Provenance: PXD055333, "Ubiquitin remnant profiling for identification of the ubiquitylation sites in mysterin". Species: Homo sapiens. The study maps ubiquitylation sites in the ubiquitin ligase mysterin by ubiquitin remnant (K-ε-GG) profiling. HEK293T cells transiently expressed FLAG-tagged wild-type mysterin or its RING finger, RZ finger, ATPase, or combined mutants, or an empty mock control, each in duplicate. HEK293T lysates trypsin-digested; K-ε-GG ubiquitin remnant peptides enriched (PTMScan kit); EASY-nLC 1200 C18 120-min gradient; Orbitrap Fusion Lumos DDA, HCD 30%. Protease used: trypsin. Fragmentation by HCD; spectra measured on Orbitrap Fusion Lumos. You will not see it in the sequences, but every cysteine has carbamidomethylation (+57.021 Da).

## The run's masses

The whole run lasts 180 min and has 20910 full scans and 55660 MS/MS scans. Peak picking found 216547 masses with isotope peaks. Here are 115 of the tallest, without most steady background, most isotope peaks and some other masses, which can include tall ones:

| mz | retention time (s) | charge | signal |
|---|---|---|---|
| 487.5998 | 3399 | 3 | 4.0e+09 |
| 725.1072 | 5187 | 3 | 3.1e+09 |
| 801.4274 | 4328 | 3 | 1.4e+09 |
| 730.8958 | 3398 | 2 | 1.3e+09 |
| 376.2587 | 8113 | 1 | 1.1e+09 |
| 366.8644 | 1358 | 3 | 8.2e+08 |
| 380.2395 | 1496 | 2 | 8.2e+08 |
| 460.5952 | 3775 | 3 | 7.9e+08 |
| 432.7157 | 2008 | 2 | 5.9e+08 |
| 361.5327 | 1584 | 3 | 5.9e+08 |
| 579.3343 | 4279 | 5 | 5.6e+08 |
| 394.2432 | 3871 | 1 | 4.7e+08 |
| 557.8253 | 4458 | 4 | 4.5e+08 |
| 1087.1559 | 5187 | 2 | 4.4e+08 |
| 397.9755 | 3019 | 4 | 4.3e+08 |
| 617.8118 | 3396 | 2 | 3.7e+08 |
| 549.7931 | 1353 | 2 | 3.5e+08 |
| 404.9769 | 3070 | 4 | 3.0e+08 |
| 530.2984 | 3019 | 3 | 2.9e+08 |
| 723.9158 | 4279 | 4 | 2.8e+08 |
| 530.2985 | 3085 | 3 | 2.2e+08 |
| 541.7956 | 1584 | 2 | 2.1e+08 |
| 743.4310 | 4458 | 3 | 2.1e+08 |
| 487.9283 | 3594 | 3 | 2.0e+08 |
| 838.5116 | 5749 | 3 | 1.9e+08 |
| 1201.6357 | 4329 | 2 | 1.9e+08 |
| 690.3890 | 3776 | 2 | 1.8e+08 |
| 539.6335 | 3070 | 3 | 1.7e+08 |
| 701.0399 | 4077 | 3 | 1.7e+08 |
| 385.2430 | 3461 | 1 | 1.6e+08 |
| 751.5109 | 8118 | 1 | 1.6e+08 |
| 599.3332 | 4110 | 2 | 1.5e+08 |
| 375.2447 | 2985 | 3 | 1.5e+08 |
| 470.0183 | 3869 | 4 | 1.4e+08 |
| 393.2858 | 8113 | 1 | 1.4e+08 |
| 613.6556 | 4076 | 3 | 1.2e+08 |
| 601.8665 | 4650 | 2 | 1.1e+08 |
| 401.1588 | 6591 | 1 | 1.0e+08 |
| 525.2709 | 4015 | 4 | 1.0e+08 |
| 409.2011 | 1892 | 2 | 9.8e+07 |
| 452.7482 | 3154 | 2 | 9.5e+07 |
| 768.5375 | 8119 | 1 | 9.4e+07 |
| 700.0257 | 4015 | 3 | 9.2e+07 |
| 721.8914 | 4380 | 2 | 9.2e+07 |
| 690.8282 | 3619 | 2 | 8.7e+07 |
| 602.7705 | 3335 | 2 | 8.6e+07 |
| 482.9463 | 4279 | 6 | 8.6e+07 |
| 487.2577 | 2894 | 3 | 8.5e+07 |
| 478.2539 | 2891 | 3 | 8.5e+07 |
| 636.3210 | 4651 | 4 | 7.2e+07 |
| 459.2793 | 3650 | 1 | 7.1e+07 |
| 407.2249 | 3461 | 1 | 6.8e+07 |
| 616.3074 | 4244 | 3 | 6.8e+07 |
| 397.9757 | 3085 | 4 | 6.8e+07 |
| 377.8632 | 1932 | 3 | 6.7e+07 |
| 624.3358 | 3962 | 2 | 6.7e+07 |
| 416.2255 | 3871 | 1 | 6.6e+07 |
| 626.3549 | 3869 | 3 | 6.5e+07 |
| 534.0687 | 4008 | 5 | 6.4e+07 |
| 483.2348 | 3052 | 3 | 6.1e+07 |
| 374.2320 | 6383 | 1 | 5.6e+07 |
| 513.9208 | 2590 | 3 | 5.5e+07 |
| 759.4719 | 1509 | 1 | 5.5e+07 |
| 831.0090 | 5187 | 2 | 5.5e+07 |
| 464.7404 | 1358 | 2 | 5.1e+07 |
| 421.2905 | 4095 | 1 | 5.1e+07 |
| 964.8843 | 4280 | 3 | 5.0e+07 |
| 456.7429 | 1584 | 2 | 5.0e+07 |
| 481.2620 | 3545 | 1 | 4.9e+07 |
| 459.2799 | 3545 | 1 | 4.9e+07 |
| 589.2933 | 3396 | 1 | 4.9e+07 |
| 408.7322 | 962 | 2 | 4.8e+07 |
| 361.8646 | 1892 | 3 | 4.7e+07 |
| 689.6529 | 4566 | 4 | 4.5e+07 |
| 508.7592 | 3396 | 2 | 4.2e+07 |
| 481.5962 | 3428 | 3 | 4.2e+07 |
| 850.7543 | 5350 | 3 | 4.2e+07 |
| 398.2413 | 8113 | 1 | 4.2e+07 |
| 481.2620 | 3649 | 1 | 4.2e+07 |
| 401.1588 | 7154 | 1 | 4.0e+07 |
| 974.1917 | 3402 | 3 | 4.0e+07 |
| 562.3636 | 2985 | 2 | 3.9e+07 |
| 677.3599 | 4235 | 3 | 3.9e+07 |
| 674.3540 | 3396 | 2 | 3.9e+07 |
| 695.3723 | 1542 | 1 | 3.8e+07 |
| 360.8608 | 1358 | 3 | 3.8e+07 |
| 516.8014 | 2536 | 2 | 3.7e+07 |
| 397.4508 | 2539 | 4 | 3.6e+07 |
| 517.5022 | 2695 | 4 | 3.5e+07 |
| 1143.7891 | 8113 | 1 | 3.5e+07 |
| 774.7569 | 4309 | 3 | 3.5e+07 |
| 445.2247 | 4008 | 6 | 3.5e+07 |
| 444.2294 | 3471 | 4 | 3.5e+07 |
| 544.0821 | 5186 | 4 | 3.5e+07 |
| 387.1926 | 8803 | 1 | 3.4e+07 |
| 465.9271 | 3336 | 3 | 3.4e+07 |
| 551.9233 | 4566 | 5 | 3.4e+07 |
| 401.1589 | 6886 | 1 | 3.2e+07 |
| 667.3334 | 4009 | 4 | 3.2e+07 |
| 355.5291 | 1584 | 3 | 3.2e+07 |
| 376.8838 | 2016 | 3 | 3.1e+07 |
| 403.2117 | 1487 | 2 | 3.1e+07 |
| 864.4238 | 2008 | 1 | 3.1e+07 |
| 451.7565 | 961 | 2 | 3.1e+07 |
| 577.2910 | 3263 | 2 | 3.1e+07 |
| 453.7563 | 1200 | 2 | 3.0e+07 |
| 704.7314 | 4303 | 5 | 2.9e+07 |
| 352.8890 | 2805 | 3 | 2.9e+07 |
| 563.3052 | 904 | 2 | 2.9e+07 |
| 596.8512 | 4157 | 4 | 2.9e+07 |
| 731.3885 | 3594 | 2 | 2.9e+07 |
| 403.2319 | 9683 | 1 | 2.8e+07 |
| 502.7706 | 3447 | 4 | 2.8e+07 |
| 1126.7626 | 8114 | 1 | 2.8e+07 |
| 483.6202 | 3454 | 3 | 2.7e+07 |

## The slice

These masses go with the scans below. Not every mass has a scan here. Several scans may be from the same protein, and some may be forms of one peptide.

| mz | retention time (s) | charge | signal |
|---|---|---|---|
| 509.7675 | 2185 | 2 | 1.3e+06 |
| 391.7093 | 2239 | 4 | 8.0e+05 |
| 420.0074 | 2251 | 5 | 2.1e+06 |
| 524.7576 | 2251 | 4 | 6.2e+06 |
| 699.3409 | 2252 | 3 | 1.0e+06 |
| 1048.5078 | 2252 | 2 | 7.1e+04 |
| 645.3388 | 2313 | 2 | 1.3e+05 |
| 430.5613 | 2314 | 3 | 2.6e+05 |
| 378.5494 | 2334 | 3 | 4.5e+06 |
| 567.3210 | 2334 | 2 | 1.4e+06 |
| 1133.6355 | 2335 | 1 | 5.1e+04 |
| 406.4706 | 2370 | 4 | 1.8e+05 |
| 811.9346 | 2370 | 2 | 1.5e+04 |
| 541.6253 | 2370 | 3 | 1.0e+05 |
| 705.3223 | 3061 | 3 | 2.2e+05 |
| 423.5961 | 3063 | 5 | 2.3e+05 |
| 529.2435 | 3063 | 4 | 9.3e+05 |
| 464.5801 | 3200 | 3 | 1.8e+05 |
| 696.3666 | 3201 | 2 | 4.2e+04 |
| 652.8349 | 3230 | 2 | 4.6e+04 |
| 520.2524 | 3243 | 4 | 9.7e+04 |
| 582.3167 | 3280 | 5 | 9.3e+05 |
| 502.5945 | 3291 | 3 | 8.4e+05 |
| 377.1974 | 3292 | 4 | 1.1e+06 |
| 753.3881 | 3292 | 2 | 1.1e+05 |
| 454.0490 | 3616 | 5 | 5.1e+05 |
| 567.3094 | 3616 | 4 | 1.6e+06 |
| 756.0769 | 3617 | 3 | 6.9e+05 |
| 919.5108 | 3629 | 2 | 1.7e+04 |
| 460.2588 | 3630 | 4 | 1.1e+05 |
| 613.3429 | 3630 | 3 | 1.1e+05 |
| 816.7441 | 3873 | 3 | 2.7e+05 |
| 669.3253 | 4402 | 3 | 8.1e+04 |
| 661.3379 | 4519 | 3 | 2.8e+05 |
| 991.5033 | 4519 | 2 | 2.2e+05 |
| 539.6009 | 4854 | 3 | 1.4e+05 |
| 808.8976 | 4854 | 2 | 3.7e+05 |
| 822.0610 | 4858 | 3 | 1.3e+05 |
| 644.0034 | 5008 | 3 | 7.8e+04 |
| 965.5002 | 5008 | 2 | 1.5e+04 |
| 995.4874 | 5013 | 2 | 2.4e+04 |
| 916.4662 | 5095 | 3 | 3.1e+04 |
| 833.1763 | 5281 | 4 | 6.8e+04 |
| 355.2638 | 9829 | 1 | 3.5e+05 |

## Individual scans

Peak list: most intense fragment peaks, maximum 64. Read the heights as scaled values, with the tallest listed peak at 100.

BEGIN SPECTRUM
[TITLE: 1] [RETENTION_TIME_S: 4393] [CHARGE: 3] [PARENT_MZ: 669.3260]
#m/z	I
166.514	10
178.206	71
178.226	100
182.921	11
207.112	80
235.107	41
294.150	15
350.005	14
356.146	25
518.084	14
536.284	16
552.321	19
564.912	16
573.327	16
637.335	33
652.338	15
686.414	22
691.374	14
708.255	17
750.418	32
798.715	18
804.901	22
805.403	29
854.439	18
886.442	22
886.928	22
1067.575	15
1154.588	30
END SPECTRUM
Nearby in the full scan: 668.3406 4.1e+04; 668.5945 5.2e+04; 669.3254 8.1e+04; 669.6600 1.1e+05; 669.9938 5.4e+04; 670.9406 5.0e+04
Call: SFYPEEVSSMVLTK[GG]M[Oxidation]K, 0.99
Source protein: Heat shock cognate 71 kDa protein (HSPA8, P11142)
Annotated peaks: 207.112 is a2, 235.107 is b2, 294.150 is y2, 356.146 is int. PEE, 536.284 is y3, 637.335 is y4, 750.418 is y5, 804.901 is y13++, 805.403 is y13++ 13C, 854.439 is y14-CH4SO++, 886.442 is y14++, 1067.575 is y8, 1154.588 is y9

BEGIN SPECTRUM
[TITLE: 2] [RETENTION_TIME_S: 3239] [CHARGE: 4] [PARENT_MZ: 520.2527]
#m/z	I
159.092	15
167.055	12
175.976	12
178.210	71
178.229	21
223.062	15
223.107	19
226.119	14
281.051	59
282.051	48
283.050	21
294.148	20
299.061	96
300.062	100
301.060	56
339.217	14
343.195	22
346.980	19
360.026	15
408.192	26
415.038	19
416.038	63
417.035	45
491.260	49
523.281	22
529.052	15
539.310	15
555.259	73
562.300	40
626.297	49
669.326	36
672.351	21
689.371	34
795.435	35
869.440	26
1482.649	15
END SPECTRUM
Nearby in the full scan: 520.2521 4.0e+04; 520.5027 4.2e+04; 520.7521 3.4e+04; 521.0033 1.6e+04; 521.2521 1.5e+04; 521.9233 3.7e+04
Call: DKVSSK[GG]NSLESYAFNM[Oxidation]K, 0.80; or DK[GG]VSSKNSLESYAFNM[Oxidation]K, 0.10
The peaks do not settle the modification site.
Source protein: Heat shock cognate 71 kDa protein (HSPA8, P11142)
Annotated peaks, assuming the first: 226.119 is b2-H2O, 294.148 is y2, 343.195 is b3, 408.192 is y3, 491.260 is y4-CH4SO, 555.259 is y4, 562.300 is y5-CH4SO, 626.297 is y5

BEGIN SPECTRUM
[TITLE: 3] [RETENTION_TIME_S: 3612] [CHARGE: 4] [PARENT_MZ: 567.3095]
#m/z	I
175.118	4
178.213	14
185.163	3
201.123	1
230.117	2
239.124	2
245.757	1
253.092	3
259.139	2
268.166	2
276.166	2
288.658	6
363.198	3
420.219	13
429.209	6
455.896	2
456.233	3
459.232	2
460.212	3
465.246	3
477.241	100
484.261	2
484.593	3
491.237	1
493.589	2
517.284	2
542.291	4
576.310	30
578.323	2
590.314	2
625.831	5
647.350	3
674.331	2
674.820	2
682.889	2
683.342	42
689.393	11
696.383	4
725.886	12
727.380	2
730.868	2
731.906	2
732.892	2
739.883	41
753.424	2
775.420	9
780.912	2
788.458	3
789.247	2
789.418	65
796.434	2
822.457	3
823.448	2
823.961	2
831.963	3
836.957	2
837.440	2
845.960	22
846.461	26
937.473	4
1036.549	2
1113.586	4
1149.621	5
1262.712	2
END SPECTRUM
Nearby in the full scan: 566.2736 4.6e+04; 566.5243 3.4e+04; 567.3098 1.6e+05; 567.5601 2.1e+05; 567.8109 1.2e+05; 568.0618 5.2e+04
Call: DAK[GG]LDKSQIHDIVLVGGSTR, 0.99
Source protein: Heat shock cognate 71 kDa protein (HSPA8, P11142)
Annotated peaks: 175.118 is y1, 230.117 is y5-H2O++, 239.124 is y5++, 253.092 is int. HD, 259.139 is y2-NH3, 276.166 is y2, 288.658 is y6++, 363.198 is y3, 420.219 is y4, 429.209 is b3, 455.896 is b11+++, 456.233 is b11+++ 13C, 459.232 is y5-H2O, 460.212 is y5-NH3, 465.246 is int. HDIV, 477.241 is y5, 493.589 is b12+++, 542.291 is b4, 576.310 is y6, 625.831 is b10++, 674.331 is b11-H2O++, 674.820 is b11-NH3++, 683.342 is b11++, 689.393 is y7, 730.868 is b12-H2O++, 732.892 is y14-NH3++, 739.883 is b12++, 780.912 is b13-NH3++, 788.458 is y8, 789.418 is b13++, 836.957 is b14-H2O++, 837.440 is b14-NH3++, 845.960 is b14++, 846.461 is b14++ 13C, 1113.586 is b9

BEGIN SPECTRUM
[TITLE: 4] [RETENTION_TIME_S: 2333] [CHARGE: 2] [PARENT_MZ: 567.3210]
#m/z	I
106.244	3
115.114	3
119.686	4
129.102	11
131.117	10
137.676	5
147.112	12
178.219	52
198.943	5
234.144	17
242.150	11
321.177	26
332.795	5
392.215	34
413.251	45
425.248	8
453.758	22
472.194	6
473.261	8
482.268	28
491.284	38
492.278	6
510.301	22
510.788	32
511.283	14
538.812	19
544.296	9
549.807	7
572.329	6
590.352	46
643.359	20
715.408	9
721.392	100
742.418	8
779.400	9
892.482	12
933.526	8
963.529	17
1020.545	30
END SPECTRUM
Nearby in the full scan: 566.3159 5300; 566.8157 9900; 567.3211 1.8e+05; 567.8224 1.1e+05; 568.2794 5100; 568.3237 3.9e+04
Call: LGK[GG]MVVASSK, 0.99
Source protein: C-1-tetrahydrofolate synthase, cytoplasmic (MTHFD1, P11586)
Annotated peaks: 129.102 is y1-H2O, 147.112 is y1, 234.144 is y2, 321.177 is y3, 392.215 is y4, 413.251 is b3, 473.261 is y8-H2O++, 482.268 is y8++, 491.284 is y5, 544.296 is b4, 590.352 is y6, 643.359 is b5, 721.392 is y7, 963.529 is y8, 1020.545 is y9

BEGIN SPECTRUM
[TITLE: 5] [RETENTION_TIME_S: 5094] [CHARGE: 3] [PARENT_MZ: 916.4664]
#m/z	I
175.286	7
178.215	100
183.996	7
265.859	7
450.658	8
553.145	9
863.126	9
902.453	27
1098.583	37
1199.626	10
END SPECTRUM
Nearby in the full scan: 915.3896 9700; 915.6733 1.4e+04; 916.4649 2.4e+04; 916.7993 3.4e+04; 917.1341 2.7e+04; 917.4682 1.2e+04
Call: WM[Oxidation]IQYNNLNLK[GG]TPVPSDIDISR, 0.60
Source protein: C-1-tetrahydrofolate synthase, cytoplasmic (MTHFD1, P11586), if the peptide is right
Annotated peaks: 902.453 is y8, 1098.583 is y10, 1199.626 is y11

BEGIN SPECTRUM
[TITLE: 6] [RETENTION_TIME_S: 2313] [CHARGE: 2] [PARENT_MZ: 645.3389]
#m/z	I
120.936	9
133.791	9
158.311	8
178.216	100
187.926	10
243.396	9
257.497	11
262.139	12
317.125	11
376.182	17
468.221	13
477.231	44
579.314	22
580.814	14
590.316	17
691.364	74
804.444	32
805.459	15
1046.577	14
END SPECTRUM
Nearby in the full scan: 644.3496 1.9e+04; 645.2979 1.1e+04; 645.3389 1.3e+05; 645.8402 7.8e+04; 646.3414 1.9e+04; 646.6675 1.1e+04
Call: ENK[GG]ITITNDK, 0.99
Source protein: Heat shock cognate 71 kDa protein (HSPA8, P11142) (or a close relative)
Annotated peaks: 262.139 is y2, 376.182 is y3, 468.221 is b3-H2O, 477.231 is y4, 580.814 is y9++, 590.316 is y5, 691.364 is y6, 804.444 is y7, 1046.577 is y8

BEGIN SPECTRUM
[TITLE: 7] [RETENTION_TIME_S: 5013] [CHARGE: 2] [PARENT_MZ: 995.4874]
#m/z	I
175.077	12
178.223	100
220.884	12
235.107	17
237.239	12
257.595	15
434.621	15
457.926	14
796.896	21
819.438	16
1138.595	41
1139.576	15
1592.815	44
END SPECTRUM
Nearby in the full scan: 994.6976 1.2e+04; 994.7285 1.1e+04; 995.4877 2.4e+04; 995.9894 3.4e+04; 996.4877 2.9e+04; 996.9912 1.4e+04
Against scan 1, this peptide measures about 16.00 Da lighter. The peaks in common include that scan's b2. Shifted by that mass, divided by the ion's charge: that scan's y9 to 1138.595, y13++ to 796.896.
Call: SFYPEEVSSMVLTK[GG]MK, 0.50; or SFYPEEVSSMVLTKMK[GG], 0.10
The peaks do not settle the modification site.
Source protein: Heat shock cognate 71 kDa protein (HSPA8, P11142), if the peptide is right
Annotated peaks, assuming the first: 235.107 is b2, 796.896 is y13++, 1138.595 is y9, 1592.815 is y13

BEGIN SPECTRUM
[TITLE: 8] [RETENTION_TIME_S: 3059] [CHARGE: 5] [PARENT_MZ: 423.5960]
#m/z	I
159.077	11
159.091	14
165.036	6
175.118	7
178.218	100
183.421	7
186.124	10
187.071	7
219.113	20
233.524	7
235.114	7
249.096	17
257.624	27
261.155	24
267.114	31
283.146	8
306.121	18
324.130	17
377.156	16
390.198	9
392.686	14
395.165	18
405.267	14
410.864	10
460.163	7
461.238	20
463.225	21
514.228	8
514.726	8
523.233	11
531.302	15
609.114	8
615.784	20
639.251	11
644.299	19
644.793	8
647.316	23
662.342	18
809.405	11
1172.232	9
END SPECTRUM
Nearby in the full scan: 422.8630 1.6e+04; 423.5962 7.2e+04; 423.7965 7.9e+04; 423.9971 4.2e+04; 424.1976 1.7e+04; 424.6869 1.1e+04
Call: EHGAFDAVK[GG]CTHWAEGGK, 0.99
Source protein: C-1-tetrahydrofolate synthase, cytoplasmic (MTHFD1, P11586)
Annotated peaks: 159.077 is int. DA-CO, 159.091 is Imm-W, 186.124 is y2-H2O, 187.071 is int. DA, 219.113 is int. AF, 249.096 is b2-H2O, 261.155 is y3, 267.114 is b2, 306.121 is b3-H2O, 324.130 is b3, 377.156 is b4-H2O, 390.198 is y4, 392.686 is y7++, 395.165 is b4, 461.238 is y5, 514.228 is y9-H2O++, 514.726 is y9-NH3++, 523.233 is y9++, 639.251 is b6-H2O, 644.299 is y10++, 647.316 is y6

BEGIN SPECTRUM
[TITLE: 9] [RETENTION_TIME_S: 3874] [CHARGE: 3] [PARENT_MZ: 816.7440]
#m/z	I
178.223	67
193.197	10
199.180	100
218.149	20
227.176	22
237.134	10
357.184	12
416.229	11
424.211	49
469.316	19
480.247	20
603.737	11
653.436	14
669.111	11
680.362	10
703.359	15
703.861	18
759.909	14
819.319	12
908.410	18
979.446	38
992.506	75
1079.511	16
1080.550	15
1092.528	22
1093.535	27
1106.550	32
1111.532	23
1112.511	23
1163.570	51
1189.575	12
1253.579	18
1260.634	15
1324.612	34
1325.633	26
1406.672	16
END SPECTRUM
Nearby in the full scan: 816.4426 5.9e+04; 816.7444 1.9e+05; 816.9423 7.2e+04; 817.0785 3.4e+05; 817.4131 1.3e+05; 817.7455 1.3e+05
Call: LIGDAAK[GG]NQVAM[Oxidation]NPTNTVFDAK, 0.90
Source protein: Heat shock cognate 71 kDa protein (HSPA8, P11142)
Annotated peaks: 199.180 is a2, 218.149 is y2, 227.176 is b2, 480.247 is y4, 680.362 is y6, 992.506 is y9, 1106.550 is y10, 1111.532 is y20++, 1253.579 is y11, 1324.612 is y12, 1406.672 is y13-NH3

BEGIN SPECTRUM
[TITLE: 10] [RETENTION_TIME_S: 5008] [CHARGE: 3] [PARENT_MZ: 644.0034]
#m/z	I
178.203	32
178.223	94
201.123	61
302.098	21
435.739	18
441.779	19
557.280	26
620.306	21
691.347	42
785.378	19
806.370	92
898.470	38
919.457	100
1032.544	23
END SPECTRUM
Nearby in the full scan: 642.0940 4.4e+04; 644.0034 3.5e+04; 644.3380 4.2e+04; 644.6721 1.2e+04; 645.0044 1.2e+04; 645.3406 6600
Call: DLK[GG]AENLLLDADMNIK, 0.90
Source protein: Serine/threonine-protein kinase MARK2 (MARK2, Q7KZI7) (or a close relative)
Annotated peaks: 201.123 is a2, 302.098 is int. DAD, 620.306 is y5, 691.347 is y6, 785.378 is b6, 806.370 is y7, 898.470 is b7, 919.457 is y8, 1032.544 is y9

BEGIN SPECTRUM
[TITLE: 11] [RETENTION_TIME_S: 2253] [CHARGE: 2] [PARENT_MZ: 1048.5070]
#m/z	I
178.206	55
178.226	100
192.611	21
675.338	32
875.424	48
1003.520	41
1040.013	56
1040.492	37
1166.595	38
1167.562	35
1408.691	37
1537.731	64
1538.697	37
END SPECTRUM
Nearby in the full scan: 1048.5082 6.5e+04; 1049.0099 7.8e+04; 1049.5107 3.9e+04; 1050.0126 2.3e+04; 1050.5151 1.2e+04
Call: MVQEAEK[GG]YKAEDEKQR, 0.90
Source protein: Heat shock cognate 71 kDa protein (HSPA8, P11142)
Annotated peaks: 675.338 is y5, 875.424 is y7, 1003.520 is y8, 1040.013 is precursor-NH3++, 1166.595 is y9, 1408.691 is y10, 1537.731 is y11

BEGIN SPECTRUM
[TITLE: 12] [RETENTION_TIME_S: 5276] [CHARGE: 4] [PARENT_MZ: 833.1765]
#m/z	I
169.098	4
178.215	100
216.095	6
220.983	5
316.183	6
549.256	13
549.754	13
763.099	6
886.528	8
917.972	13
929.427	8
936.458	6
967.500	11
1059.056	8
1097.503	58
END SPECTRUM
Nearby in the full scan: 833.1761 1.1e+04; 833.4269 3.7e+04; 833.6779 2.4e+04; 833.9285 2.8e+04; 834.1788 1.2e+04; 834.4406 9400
Call: MKEIAEAYLGK[GG]TVTNAVVTVPAYFNDSQR, 0.45; or MK[GG]EIAEAYLGKTVTNAVVTVPAYFNDSQR, 0.15
The peaks do not settle the modification site.
Source protein: Heat shock cognate 71 kDa protein (HSPA8, P11142), if the peptide is right
Annotated peaks, assuming the first: 169.098 is int. PA, 549.256 is y9++, 549.754 is y9++ 13C, 917.972 is b16++, 929.427 is y7, 936.458 is b8, 967.500 is b17++, 1059.056 is b19-NH3++, 1097.503 is y9

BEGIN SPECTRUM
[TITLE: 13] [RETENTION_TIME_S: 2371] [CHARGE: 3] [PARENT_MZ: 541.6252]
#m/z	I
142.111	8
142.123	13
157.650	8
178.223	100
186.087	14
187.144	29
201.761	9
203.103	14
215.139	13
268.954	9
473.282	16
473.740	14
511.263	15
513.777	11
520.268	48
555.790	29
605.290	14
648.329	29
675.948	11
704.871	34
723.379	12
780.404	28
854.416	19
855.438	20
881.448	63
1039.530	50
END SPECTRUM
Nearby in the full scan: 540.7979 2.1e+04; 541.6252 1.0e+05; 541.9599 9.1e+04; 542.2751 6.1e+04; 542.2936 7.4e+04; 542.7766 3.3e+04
Call: ITIGQAPTEK[GG]GHTR, 0.90
Source protein: C-1-tetrahydrofolate synthase, cytoplasmic (MTHFD1, P11586)
Annotated peaks: 187.144 is a2, 215.139 is b2, 511.263 is y8-H2O++, 520.268 is y8++, 555.790 is y9++, 648.329 is y11++, 704.871 is y12++, 1039.530 is y8

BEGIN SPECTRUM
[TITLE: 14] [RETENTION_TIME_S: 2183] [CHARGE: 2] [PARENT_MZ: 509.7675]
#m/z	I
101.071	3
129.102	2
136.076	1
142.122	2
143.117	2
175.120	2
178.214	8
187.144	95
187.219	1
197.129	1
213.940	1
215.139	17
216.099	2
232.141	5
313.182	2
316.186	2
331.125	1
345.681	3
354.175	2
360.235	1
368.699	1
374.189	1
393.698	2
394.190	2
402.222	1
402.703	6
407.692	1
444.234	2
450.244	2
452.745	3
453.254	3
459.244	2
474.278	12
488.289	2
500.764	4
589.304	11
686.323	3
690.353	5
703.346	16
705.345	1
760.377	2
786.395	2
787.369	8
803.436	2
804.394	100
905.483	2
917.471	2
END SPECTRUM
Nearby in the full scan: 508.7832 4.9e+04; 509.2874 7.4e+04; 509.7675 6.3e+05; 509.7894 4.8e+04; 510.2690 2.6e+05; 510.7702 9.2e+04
Call: TITNDK[GG]GR, 0.99
Source protein: Heat shock cognate 71 kDa protein (HSPA8, P11142) (or a close relative)
Annotated peaks: 175.120 is y1, 187.144 is a2, 197.129 is b2-H2O, 215.139 is b2, 216.099 is int. TN, 232.141 is y2, 316.186 is b3, 331.125 is int. TND, 393.698 is y6-H2O++, 394.190 is y6-NH3++, 402.703 is y6++, 450.244 is y7-H2O++, 459.244 is y7++, 474.278 is y3, 500.764 is precursor-H2O++, 589.304 is y4, 686.323 is y5-NH3, 703.346 is y5, 787.369 is y6-NH3, 804.394 is y6, 917.471 is y7

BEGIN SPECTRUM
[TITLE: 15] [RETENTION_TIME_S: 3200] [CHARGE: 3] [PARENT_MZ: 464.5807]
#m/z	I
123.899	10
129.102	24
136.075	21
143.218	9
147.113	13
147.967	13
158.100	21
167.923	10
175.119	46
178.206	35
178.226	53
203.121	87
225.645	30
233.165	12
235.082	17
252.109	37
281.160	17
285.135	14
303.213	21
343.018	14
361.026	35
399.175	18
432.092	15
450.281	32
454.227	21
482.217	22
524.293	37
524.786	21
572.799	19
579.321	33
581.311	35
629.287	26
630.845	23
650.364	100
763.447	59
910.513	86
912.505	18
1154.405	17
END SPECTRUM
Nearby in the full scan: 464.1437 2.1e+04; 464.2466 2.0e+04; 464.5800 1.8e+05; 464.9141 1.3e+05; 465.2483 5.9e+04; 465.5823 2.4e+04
Call: MVNHFIAEFKR, 0.99
Source protein: Heat shock cognate 71 kDa protein (HSPA8, P11142)
Annotated peaks: 175.119 is y1, 203.121 is a2, 225.645 is y3++, 252.109 is int. NH, 281.160 is y4-H2O++, 285.135 is int. HF, 303.213 is y2, 399.175 is int. NHF, 450.281 is y3, 482.217 is b4, 524.293 is y8++, 572.799 is y9-NH3++, 579.321 is y4, 581.311 is y9++, 629.287 is b5, 630.845 is y10++, 650.364 is y5, 763.447 is y6, 910.513 is y7

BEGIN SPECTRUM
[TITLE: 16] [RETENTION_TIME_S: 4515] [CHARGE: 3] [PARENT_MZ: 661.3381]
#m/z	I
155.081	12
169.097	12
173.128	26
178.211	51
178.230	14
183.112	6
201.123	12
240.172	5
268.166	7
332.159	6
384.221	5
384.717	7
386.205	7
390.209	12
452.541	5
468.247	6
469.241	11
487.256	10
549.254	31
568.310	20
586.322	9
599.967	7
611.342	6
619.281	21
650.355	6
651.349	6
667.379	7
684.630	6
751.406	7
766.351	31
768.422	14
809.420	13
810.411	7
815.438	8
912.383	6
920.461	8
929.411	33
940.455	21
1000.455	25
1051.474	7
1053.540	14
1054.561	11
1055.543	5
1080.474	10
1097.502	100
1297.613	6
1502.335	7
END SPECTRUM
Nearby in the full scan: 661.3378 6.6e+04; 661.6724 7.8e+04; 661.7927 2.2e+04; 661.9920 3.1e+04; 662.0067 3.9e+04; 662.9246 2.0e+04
Call: TVTNAVVTVPAYFNDSQR, 0.99
Source protein: Heat shock cognate 71 kDa protein (HSPA8, P11142)
Annotated peaks: 169.097 is int. PA, 173.128 is a2, 183.112 is b2-H2O, 201.123 is b2, 268.166 is int. VPA, 332.159 is int. PAY, 386.205 is int. VTNA, 390.209 is y3, 469.241 is b5-H2O, 487.256 is b5, 549.254 is y9++, 568.310 is b6-H2O, 586.322 is b6, 619.281 is y5, 667.379 is b7-H2O, 766.351 is y6, 768.422 is b8-H2O, 912.383 is y7-NH3, 929.411 is y7, 1000.455 is y8, 1080.474 is y9-NH3, 1097.502 is y9, 1297.613 is y11

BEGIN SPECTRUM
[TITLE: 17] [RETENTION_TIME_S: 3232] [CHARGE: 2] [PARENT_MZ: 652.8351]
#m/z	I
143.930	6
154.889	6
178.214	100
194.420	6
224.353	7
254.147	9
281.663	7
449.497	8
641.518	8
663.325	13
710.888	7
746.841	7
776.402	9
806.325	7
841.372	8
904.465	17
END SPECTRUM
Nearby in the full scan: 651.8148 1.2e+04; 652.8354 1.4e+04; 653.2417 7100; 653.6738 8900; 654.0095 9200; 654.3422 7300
Call: GTLEQIMK[GG]DR, 0.90
Source protein: Serine/threonine-protein kinase MARK2 (MARK2, Q7KZI7) (or a close relative)
Annotated peaks: 254.147 is b3-H2O, 663.325 is y4, 776.402 is y5, 904.465 is y6

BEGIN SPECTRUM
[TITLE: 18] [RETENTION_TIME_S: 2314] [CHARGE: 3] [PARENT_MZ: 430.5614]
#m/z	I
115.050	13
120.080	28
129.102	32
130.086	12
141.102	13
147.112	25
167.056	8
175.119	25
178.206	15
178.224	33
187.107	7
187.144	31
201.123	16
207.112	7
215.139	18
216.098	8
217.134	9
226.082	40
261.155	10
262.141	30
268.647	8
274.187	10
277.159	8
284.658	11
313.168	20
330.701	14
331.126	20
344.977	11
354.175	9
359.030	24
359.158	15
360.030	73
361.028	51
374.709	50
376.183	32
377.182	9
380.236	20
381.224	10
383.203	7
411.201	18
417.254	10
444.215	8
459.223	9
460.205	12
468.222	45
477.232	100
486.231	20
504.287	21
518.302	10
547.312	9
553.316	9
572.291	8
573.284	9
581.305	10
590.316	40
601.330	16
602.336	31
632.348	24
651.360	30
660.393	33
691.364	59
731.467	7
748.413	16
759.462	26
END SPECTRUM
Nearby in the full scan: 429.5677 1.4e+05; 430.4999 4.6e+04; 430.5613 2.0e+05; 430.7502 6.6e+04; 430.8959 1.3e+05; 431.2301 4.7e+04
The same neutral mass as scan 6, in a different charge state and at about the same time. The peaks in common include scan 6's y2, y3, y4, y5 and y6.
Call: ENK[GG]ITITNDK, 0.99
Source protein: Heat shock cognate 71 kDa protein (HSPA8, P11142) (or a close relative)
Annotated peaks: 129.102 is y1-H2O, 130.086 is y1-NH3, 147.112 is y1, 216.098 is a2, 226.082 is b2-H2O, 262.141 is y2, 331.126 is int. TND, 359.158 is y3-NH3, 376.183 is y3, 459.223 is y4-H2O, 460.205 is y4-NH3, 468.222 is b3-H2O, 477.232 is y4, 486.231 is b3, 572.291 is b9++, 573.284 is y5-NH3, 581.305 is b4-H2O, 590.316 is y5, 691.364 is y6

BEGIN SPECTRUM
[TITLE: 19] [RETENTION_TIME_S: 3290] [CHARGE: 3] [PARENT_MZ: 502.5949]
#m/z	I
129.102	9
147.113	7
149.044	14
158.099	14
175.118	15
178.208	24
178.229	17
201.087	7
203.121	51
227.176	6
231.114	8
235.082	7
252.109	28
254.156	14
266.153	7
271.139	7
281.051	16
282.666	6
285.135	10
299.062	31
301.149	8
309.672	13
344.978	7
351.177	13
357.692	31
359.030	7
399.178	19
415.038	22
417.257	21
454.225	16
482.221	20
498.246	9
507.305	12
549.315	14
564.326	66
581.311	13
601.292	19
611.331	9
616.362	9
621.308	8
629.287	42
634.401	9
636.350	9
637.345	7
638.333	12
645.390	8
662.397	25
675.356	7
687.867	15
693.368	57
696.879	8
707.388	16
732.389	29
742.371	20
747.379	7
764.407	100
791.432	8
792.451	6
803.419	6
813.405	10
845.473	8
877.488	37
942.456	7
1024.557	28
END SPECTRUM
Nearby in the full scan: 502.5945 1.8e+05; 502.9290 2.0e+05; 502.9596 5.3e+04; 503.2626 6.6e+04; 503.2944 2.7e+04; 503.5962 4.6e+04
Against scan 15, this peptide measures about 114.04 Da heavier. The peaks in common include scan 15's b4, b5 and y1. Moved by the same mass, divided by the ion's charge: scan 15's y2 to 417.257, y3 to 564.326, y3++ to 282.666, y4 to 693.368, y5 to 764.407.
Call: MVNHFIAEFK[GG]R, 0.99
Source protein: Heat shock cognate 71 kDa protein (HSPA8, P11142)
Annotated peaks: 175.118 is y1, 201.087 is int. AE, 203.121 is a2, 231.114 is b2, 252.109 is int. NH, 282.666 is y3++, 285.135 is int. HF, 351.177 is int. VNH, 399.178 is int. NHF, 417.257 is y2, 454.225 is a4, 482.221 is b4, 498.246 is int. VNHF, 564.326 is y3, 581.311 is y8++, 601.292 is a5, 629.287 is b5, 638.333 is y9++, 675.356 is y4-H2O, 687.867 is y10++, 693.368 is y4, 742.371 is b6, 747.379 is y5-NH3, 764.407 is y5, 813.405 is b7, 877.488 is y6, 942.456 is b8, 1024.557 is y7

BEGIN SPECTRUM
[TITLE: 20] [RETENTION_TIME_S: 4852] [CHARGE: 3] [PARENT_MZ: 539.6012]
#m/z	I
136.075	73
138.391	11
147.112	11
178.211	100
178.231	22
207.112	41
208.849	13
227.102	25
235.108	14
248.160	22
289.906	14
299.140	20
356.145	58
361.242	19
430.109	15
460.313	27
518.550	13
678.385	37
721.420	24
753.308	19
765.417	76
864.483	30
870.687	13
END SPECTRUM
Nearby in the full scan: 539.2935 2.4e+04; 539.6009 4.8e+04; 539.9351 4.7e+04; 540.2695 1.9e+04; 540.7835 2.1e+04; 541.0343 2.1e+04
Against scan 1, the neutral mass is about 389.17 Da lighter. Shared peaks include that scan's b2. Shifted by that mass: that scan's y3 to 147.112 (y1 here), y4 to 248.160 (y2 here), y5 to 361.242 (y3 here), y8 to 678.385 (y6 here), y9 to 765.417 (y7 here).
Call: SFYPEEVSSMVLTK, 0.99
Source protein: Heat shock cognate 71 kDa protein (HSPA8, P11142)
Annotated peaks: 136.075 is Imm-Y, 147.112 is y1, 207.112 is a2, 227.102 is int. PE, 235.108 is b2, 248.160 is y2, 356.145 is int. PEE, 361.242 is y3, 460.313 is y4, 678.385 is y6, 753.308 is b6, 765.417 is y7, 864.483 is y8

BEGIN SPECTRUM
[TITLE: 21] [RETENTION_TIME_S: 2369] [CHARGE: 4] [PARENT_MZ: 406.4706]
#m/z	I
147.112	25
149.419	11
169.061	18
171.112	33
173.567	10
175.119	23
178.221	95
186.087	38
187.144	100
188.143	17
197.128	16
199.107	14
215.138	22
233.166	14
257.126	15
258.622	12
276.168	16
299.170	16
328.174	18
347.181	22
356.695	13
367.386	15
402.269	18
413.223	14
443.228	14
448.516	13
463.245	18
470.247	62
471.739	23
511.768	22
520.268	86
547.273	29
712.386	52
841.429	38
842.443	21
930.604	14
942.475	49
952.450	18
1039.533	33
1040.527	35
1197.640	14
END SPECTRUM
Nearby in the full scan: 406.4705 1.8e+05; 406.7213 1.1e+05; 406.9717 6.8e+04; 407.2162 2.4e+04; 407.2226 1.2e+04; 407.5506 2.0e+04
Same neutral mass as scan 13, in a different charge state and at about the same time. Recurring here: that scan's b2, y8 and y8++.
Call: ITIGQAPTEK[GG]GHTR, 0.99
Source protein: C-1-tetrahydrofolate synthase, cytoplasmic (MTHFD1, P11586)
Annotated peaks: 171.112 is int. IG, 175.119 is y1, 186.087 is int. GQ, 187.144 is a2, 197.128 is b2-H2O, 199.107 is int. PT, 215.138 is b2, 257.126 is int. GQA, 276.168 is y2, 299.170 is int. IGQ, 347.181 is y8+++, 356.695 is y5++, 413.223 is y3, 470.247 is y4, 471.739 is y7++, 520.268 is y8++, 547.273 is y9-NH3++, 712.386 is y5, 841.429 is y6, 942.475 is y7, 1039.533 is y8

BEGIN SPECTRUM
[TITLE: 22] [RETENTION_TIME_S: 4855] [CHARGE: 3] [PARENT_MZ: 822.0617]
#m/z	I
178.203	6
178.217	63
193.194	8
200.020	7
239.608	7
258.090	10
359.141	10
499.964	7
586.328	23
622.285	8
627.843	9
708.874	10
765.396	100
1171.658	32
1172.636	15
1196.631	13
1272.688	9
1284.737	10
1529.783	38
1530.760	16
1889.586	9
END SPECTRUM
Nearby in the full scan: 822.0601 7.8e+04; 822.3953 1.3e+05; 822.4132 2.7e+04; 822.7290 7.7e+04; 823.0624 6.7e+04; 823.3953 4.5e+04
Call: GDLNDCFIPCTPK[GG]GCLELIK, 0.45; or GDLNDCFIPCTPKGCLELIK[GG], 0.10
The peaks do not settle the modification site.
Source protein: C-1-tetrahydrofolate synthase, cytoplasmic (MTHFD1, P11586), if the peptide is right
Annotated peaks, assuming the first: 258.090 is int. PC, 359.141 is int. PCT, 586.328 is y9++, 627.843 is y10-H2O++, 765.396 is y12++, 1171.658 is y9, 1272.688 is y10, 1529.783 is y12

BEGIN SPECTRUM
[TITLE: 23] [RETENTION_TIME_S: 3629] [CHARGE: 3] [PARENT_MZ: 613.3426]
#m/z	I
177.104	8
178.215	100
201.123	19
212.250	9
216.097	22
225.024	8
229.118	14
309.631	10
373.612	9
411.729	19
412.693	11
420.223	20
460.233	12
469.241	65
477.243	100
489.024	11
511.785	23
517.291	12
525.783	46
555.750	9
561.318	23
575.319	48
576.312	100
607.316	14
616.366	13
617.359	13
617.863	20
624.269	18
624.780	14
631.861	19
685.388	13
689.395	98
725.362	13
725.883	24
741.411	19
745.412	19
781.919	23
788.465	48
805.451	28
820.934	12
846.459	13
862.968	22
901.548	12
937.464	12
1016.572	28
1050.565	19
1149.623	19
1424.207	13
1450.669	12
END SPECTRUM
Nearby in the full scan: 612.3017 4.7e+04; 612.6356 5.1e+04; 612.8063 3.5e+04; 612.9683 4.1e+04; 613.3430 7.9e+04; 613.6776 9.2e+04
Compared with scan 3, the neutral mass is about 428.20 Da lighter. Shared peaks include that scan's y4, y5, y6, y7 and y8. Moved by the same mass, divided by the ion's charge: that scan's b9 to 685.388 (b6 here), b10++ to 411.729 (b7++ here), b11++ to 469.241 (b8++ here), b12++ to 525.783 (b9++ here), b13++ to 575.319 (b10++ here).
Call: LDKSQIHDIVLVGGSTR, 0.99
Source protein: Heat shock cognate 71 kDa protein (HSPA8, P11142)
Annotated peaks: 201.123 is a2, 216.097 is int. SQ, 229.118 is b2, 411.729 is b7++, 420.223 is y4, 460.233 is b8-H2O++, 469.241 is b8++, 477.243 is y5, 525.783 is b9++, 575.319 is b10++, 576.312 is y6, 631.861 is b11++, 685.388 is b6, 689.395 is y7, 741.411 is y14++, 788.465 is y8, 805.451 is y15++, 862.968 is y16++, 901.548 is y9, 1016.572 is y10, 1050.565 is b9, 1149.623 is b10

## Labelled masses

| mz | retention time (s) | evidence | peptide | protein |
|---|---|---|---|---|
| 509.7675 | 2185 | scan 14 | TITNDK[GG]GR | HSPA8 (or a close relative) |
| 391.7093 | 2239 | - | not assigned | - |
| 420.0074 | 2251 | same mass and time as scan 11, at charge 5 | MVQEAEK[GG]YKAEDEKQR | HSPA8 |
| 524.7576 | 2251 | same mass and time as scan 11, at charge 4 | MVQEAEK[GG]YKAEDEKQR | HSPA8 |
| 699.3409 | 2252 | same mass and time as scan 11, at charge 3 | MVQEAEK[GG]YKAEDEKQR | HSPA8 |
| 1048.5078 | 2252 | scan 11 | MVQEAEK[GG]YKAEDEKQR | HSPA8 |
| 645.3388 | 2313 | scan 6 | ENK[GG]ITITNDK | HSPA8 (or a close relative) |
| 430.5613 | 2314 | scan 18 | ENK[GG]ITITNDK | HSPA8 (or a close relative) |
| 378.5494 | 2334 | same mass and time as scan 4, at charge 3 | LGK[GG]MVVASSK | MTHFD1 |
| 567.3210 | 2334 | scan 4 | LGK[GG]MVVASSK | MTHFD1 |
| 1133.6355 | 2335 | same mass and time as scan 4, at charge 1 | LGK[GG]MVVASSK | MTHFD1 |
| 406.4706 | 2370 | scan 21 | ITIGQAPTEK[GG]GHTR | MTHFD1 |
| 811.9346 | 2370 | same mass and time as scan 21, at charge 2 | ITIGQAPTEK[GG]GHTR | MTHFD1 |
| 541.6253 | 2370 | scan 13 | ITIGQAPTEK[GG]GHTR | MTHFD1 |
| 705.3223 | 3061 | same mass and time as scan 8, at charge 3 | EHGAFDAVK[GG]CTHWAEGGK | MTHFD1 |
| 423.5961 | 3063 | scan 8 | EHGAFDAVK[GG]CTHWAEGGK | MTHFD1 |
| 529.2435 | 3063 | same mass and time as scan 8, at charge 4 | EHGAFDAVK[GG]CTHWAEGGK | MTHFD1 |
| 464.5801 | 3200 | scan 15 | MVNHFIAEFKR | HSPA8 |
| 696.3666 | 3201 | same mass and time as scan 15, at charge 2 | MVNHFIAEFKR | HSPA8 |
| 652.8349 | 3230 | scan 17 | GTLEQIMK[GG]DR | MARK2 (or a close relative) |
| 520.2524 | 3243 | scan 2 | DKVSSK[GG]NSLESYAFNM[Oxidation]K (site uncertain) | HSPA8 |
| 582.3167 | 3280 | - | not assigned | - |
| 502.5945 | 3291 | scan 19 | MVNHFIAEFK[GG]R | HSPA8 |
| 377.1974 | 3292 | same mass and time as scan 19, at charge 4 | MVNHFIAEFK[GG]R | HSPA8 |
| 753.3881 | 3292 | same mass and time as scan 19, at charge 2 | MVNHFIAEFK[GG]R | HSPA8 |
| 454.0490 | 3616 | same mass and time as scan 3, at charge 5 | DAK[GG]LDKSQIHDIVLVGGSTR | HSPA8 |
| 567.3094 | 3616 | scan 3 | DAK[GG]LDKSQIHDIVLVGGSTR | HSPA8 |
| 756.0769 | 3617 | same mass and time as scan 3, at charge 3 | DAK[GG]LDKSQIHDIVLVGGSTR | HSPA8 |
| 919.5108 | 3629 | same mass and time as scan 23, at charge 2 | LDKSQIHDIVLVGGSTR | HSPA8 |
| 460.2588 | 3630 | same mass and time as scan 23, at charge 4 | LDKSQIHDIVLVGGSTR | HSPA8 |
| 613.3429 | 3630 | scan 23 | LDKSQIHDIVLVGGSTR | HSPA8 |
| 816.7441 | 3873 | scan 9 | LIGDAAK[GG]NQVAM[Oxidation]NPTNTVFDAK | HSPA8 |
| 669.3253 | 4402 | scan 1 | SFYPEEVSSMVLTK[GG]M[Oxidation]K | HSPA8 |
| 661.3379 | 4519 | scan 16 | TVTNAVVTVPAYFNDSQR | HSPA8 |
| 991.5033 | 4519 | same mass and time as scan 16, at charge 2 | TVTNAVVTVPAYFNDSQR | HSPA8 |
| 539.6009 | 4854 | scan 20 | SFYPEEVSSMVLTK | HSPA8 |
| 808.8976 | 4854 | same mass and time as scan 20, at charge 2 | SFYPEEVSSMVLTK | HSPA8 |
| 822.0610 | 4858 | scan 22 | GDLNDCFIPCTPK[GG]GCLELIK (only a guess) | MTHFD1, if the peptide is right |
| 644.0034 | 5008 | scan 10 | DLK[GG]AENLLLDADMNIK | MARK2 (or a close relative) |
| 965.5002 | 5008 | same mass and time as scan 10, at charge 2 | DLK[GG]AENLLLDADMNIK | MARK2 (or a close relative) |
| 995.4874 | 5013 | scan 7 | SFYPEEVSSMVLTK[GG]MK (uncertain) | HSPA8, if the peptide is right |
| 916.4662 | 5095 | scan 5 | WM[Oxidation]IQYNNLNLK[GG]TPVPSDIDISR (uncertain) | MTHFD1, if the peptide is right |
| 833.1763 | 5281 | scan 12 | MKEIAEAYLGK[GG]TVTNAVVTVPAYFNDSQR (only a guess) | HSPA8, if the peptide is right |
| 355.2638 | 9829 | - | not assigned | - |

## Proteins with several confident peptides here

- Scans 1, 2, 3, 6, 9, 11, 14, 15, 16, 18, 19, 20 and 23: 11 peptides of Heat shock cognate 71 kDa protein (HSPA8, P11142). These scans cover residues 50-71, 113-128, 138-155, 237-247, 323-342, 498-509 and 518-550 of its 646 residues. 2 of the peptides could also come from a close relative. Scans 7 and 12 may belong here too.
- Scans 4, 8, 13 and 21: 3 peptides of C-1-tetrahydrofolate synthase, cytoplasmic (MTHFD1, P11586). These scans cover residues 544-557, 586-595 and 776-793 of its 935 residues. Scans 5 and 22 may belong here too.
- Scans 10 and 17: 2 peptides of Serine/threonine-protein kinase MARK2 (MARK2, Q7KZI7). These scans cover residues 175-190 and 293-302 of its 788 residues. Each could also come from a close relative.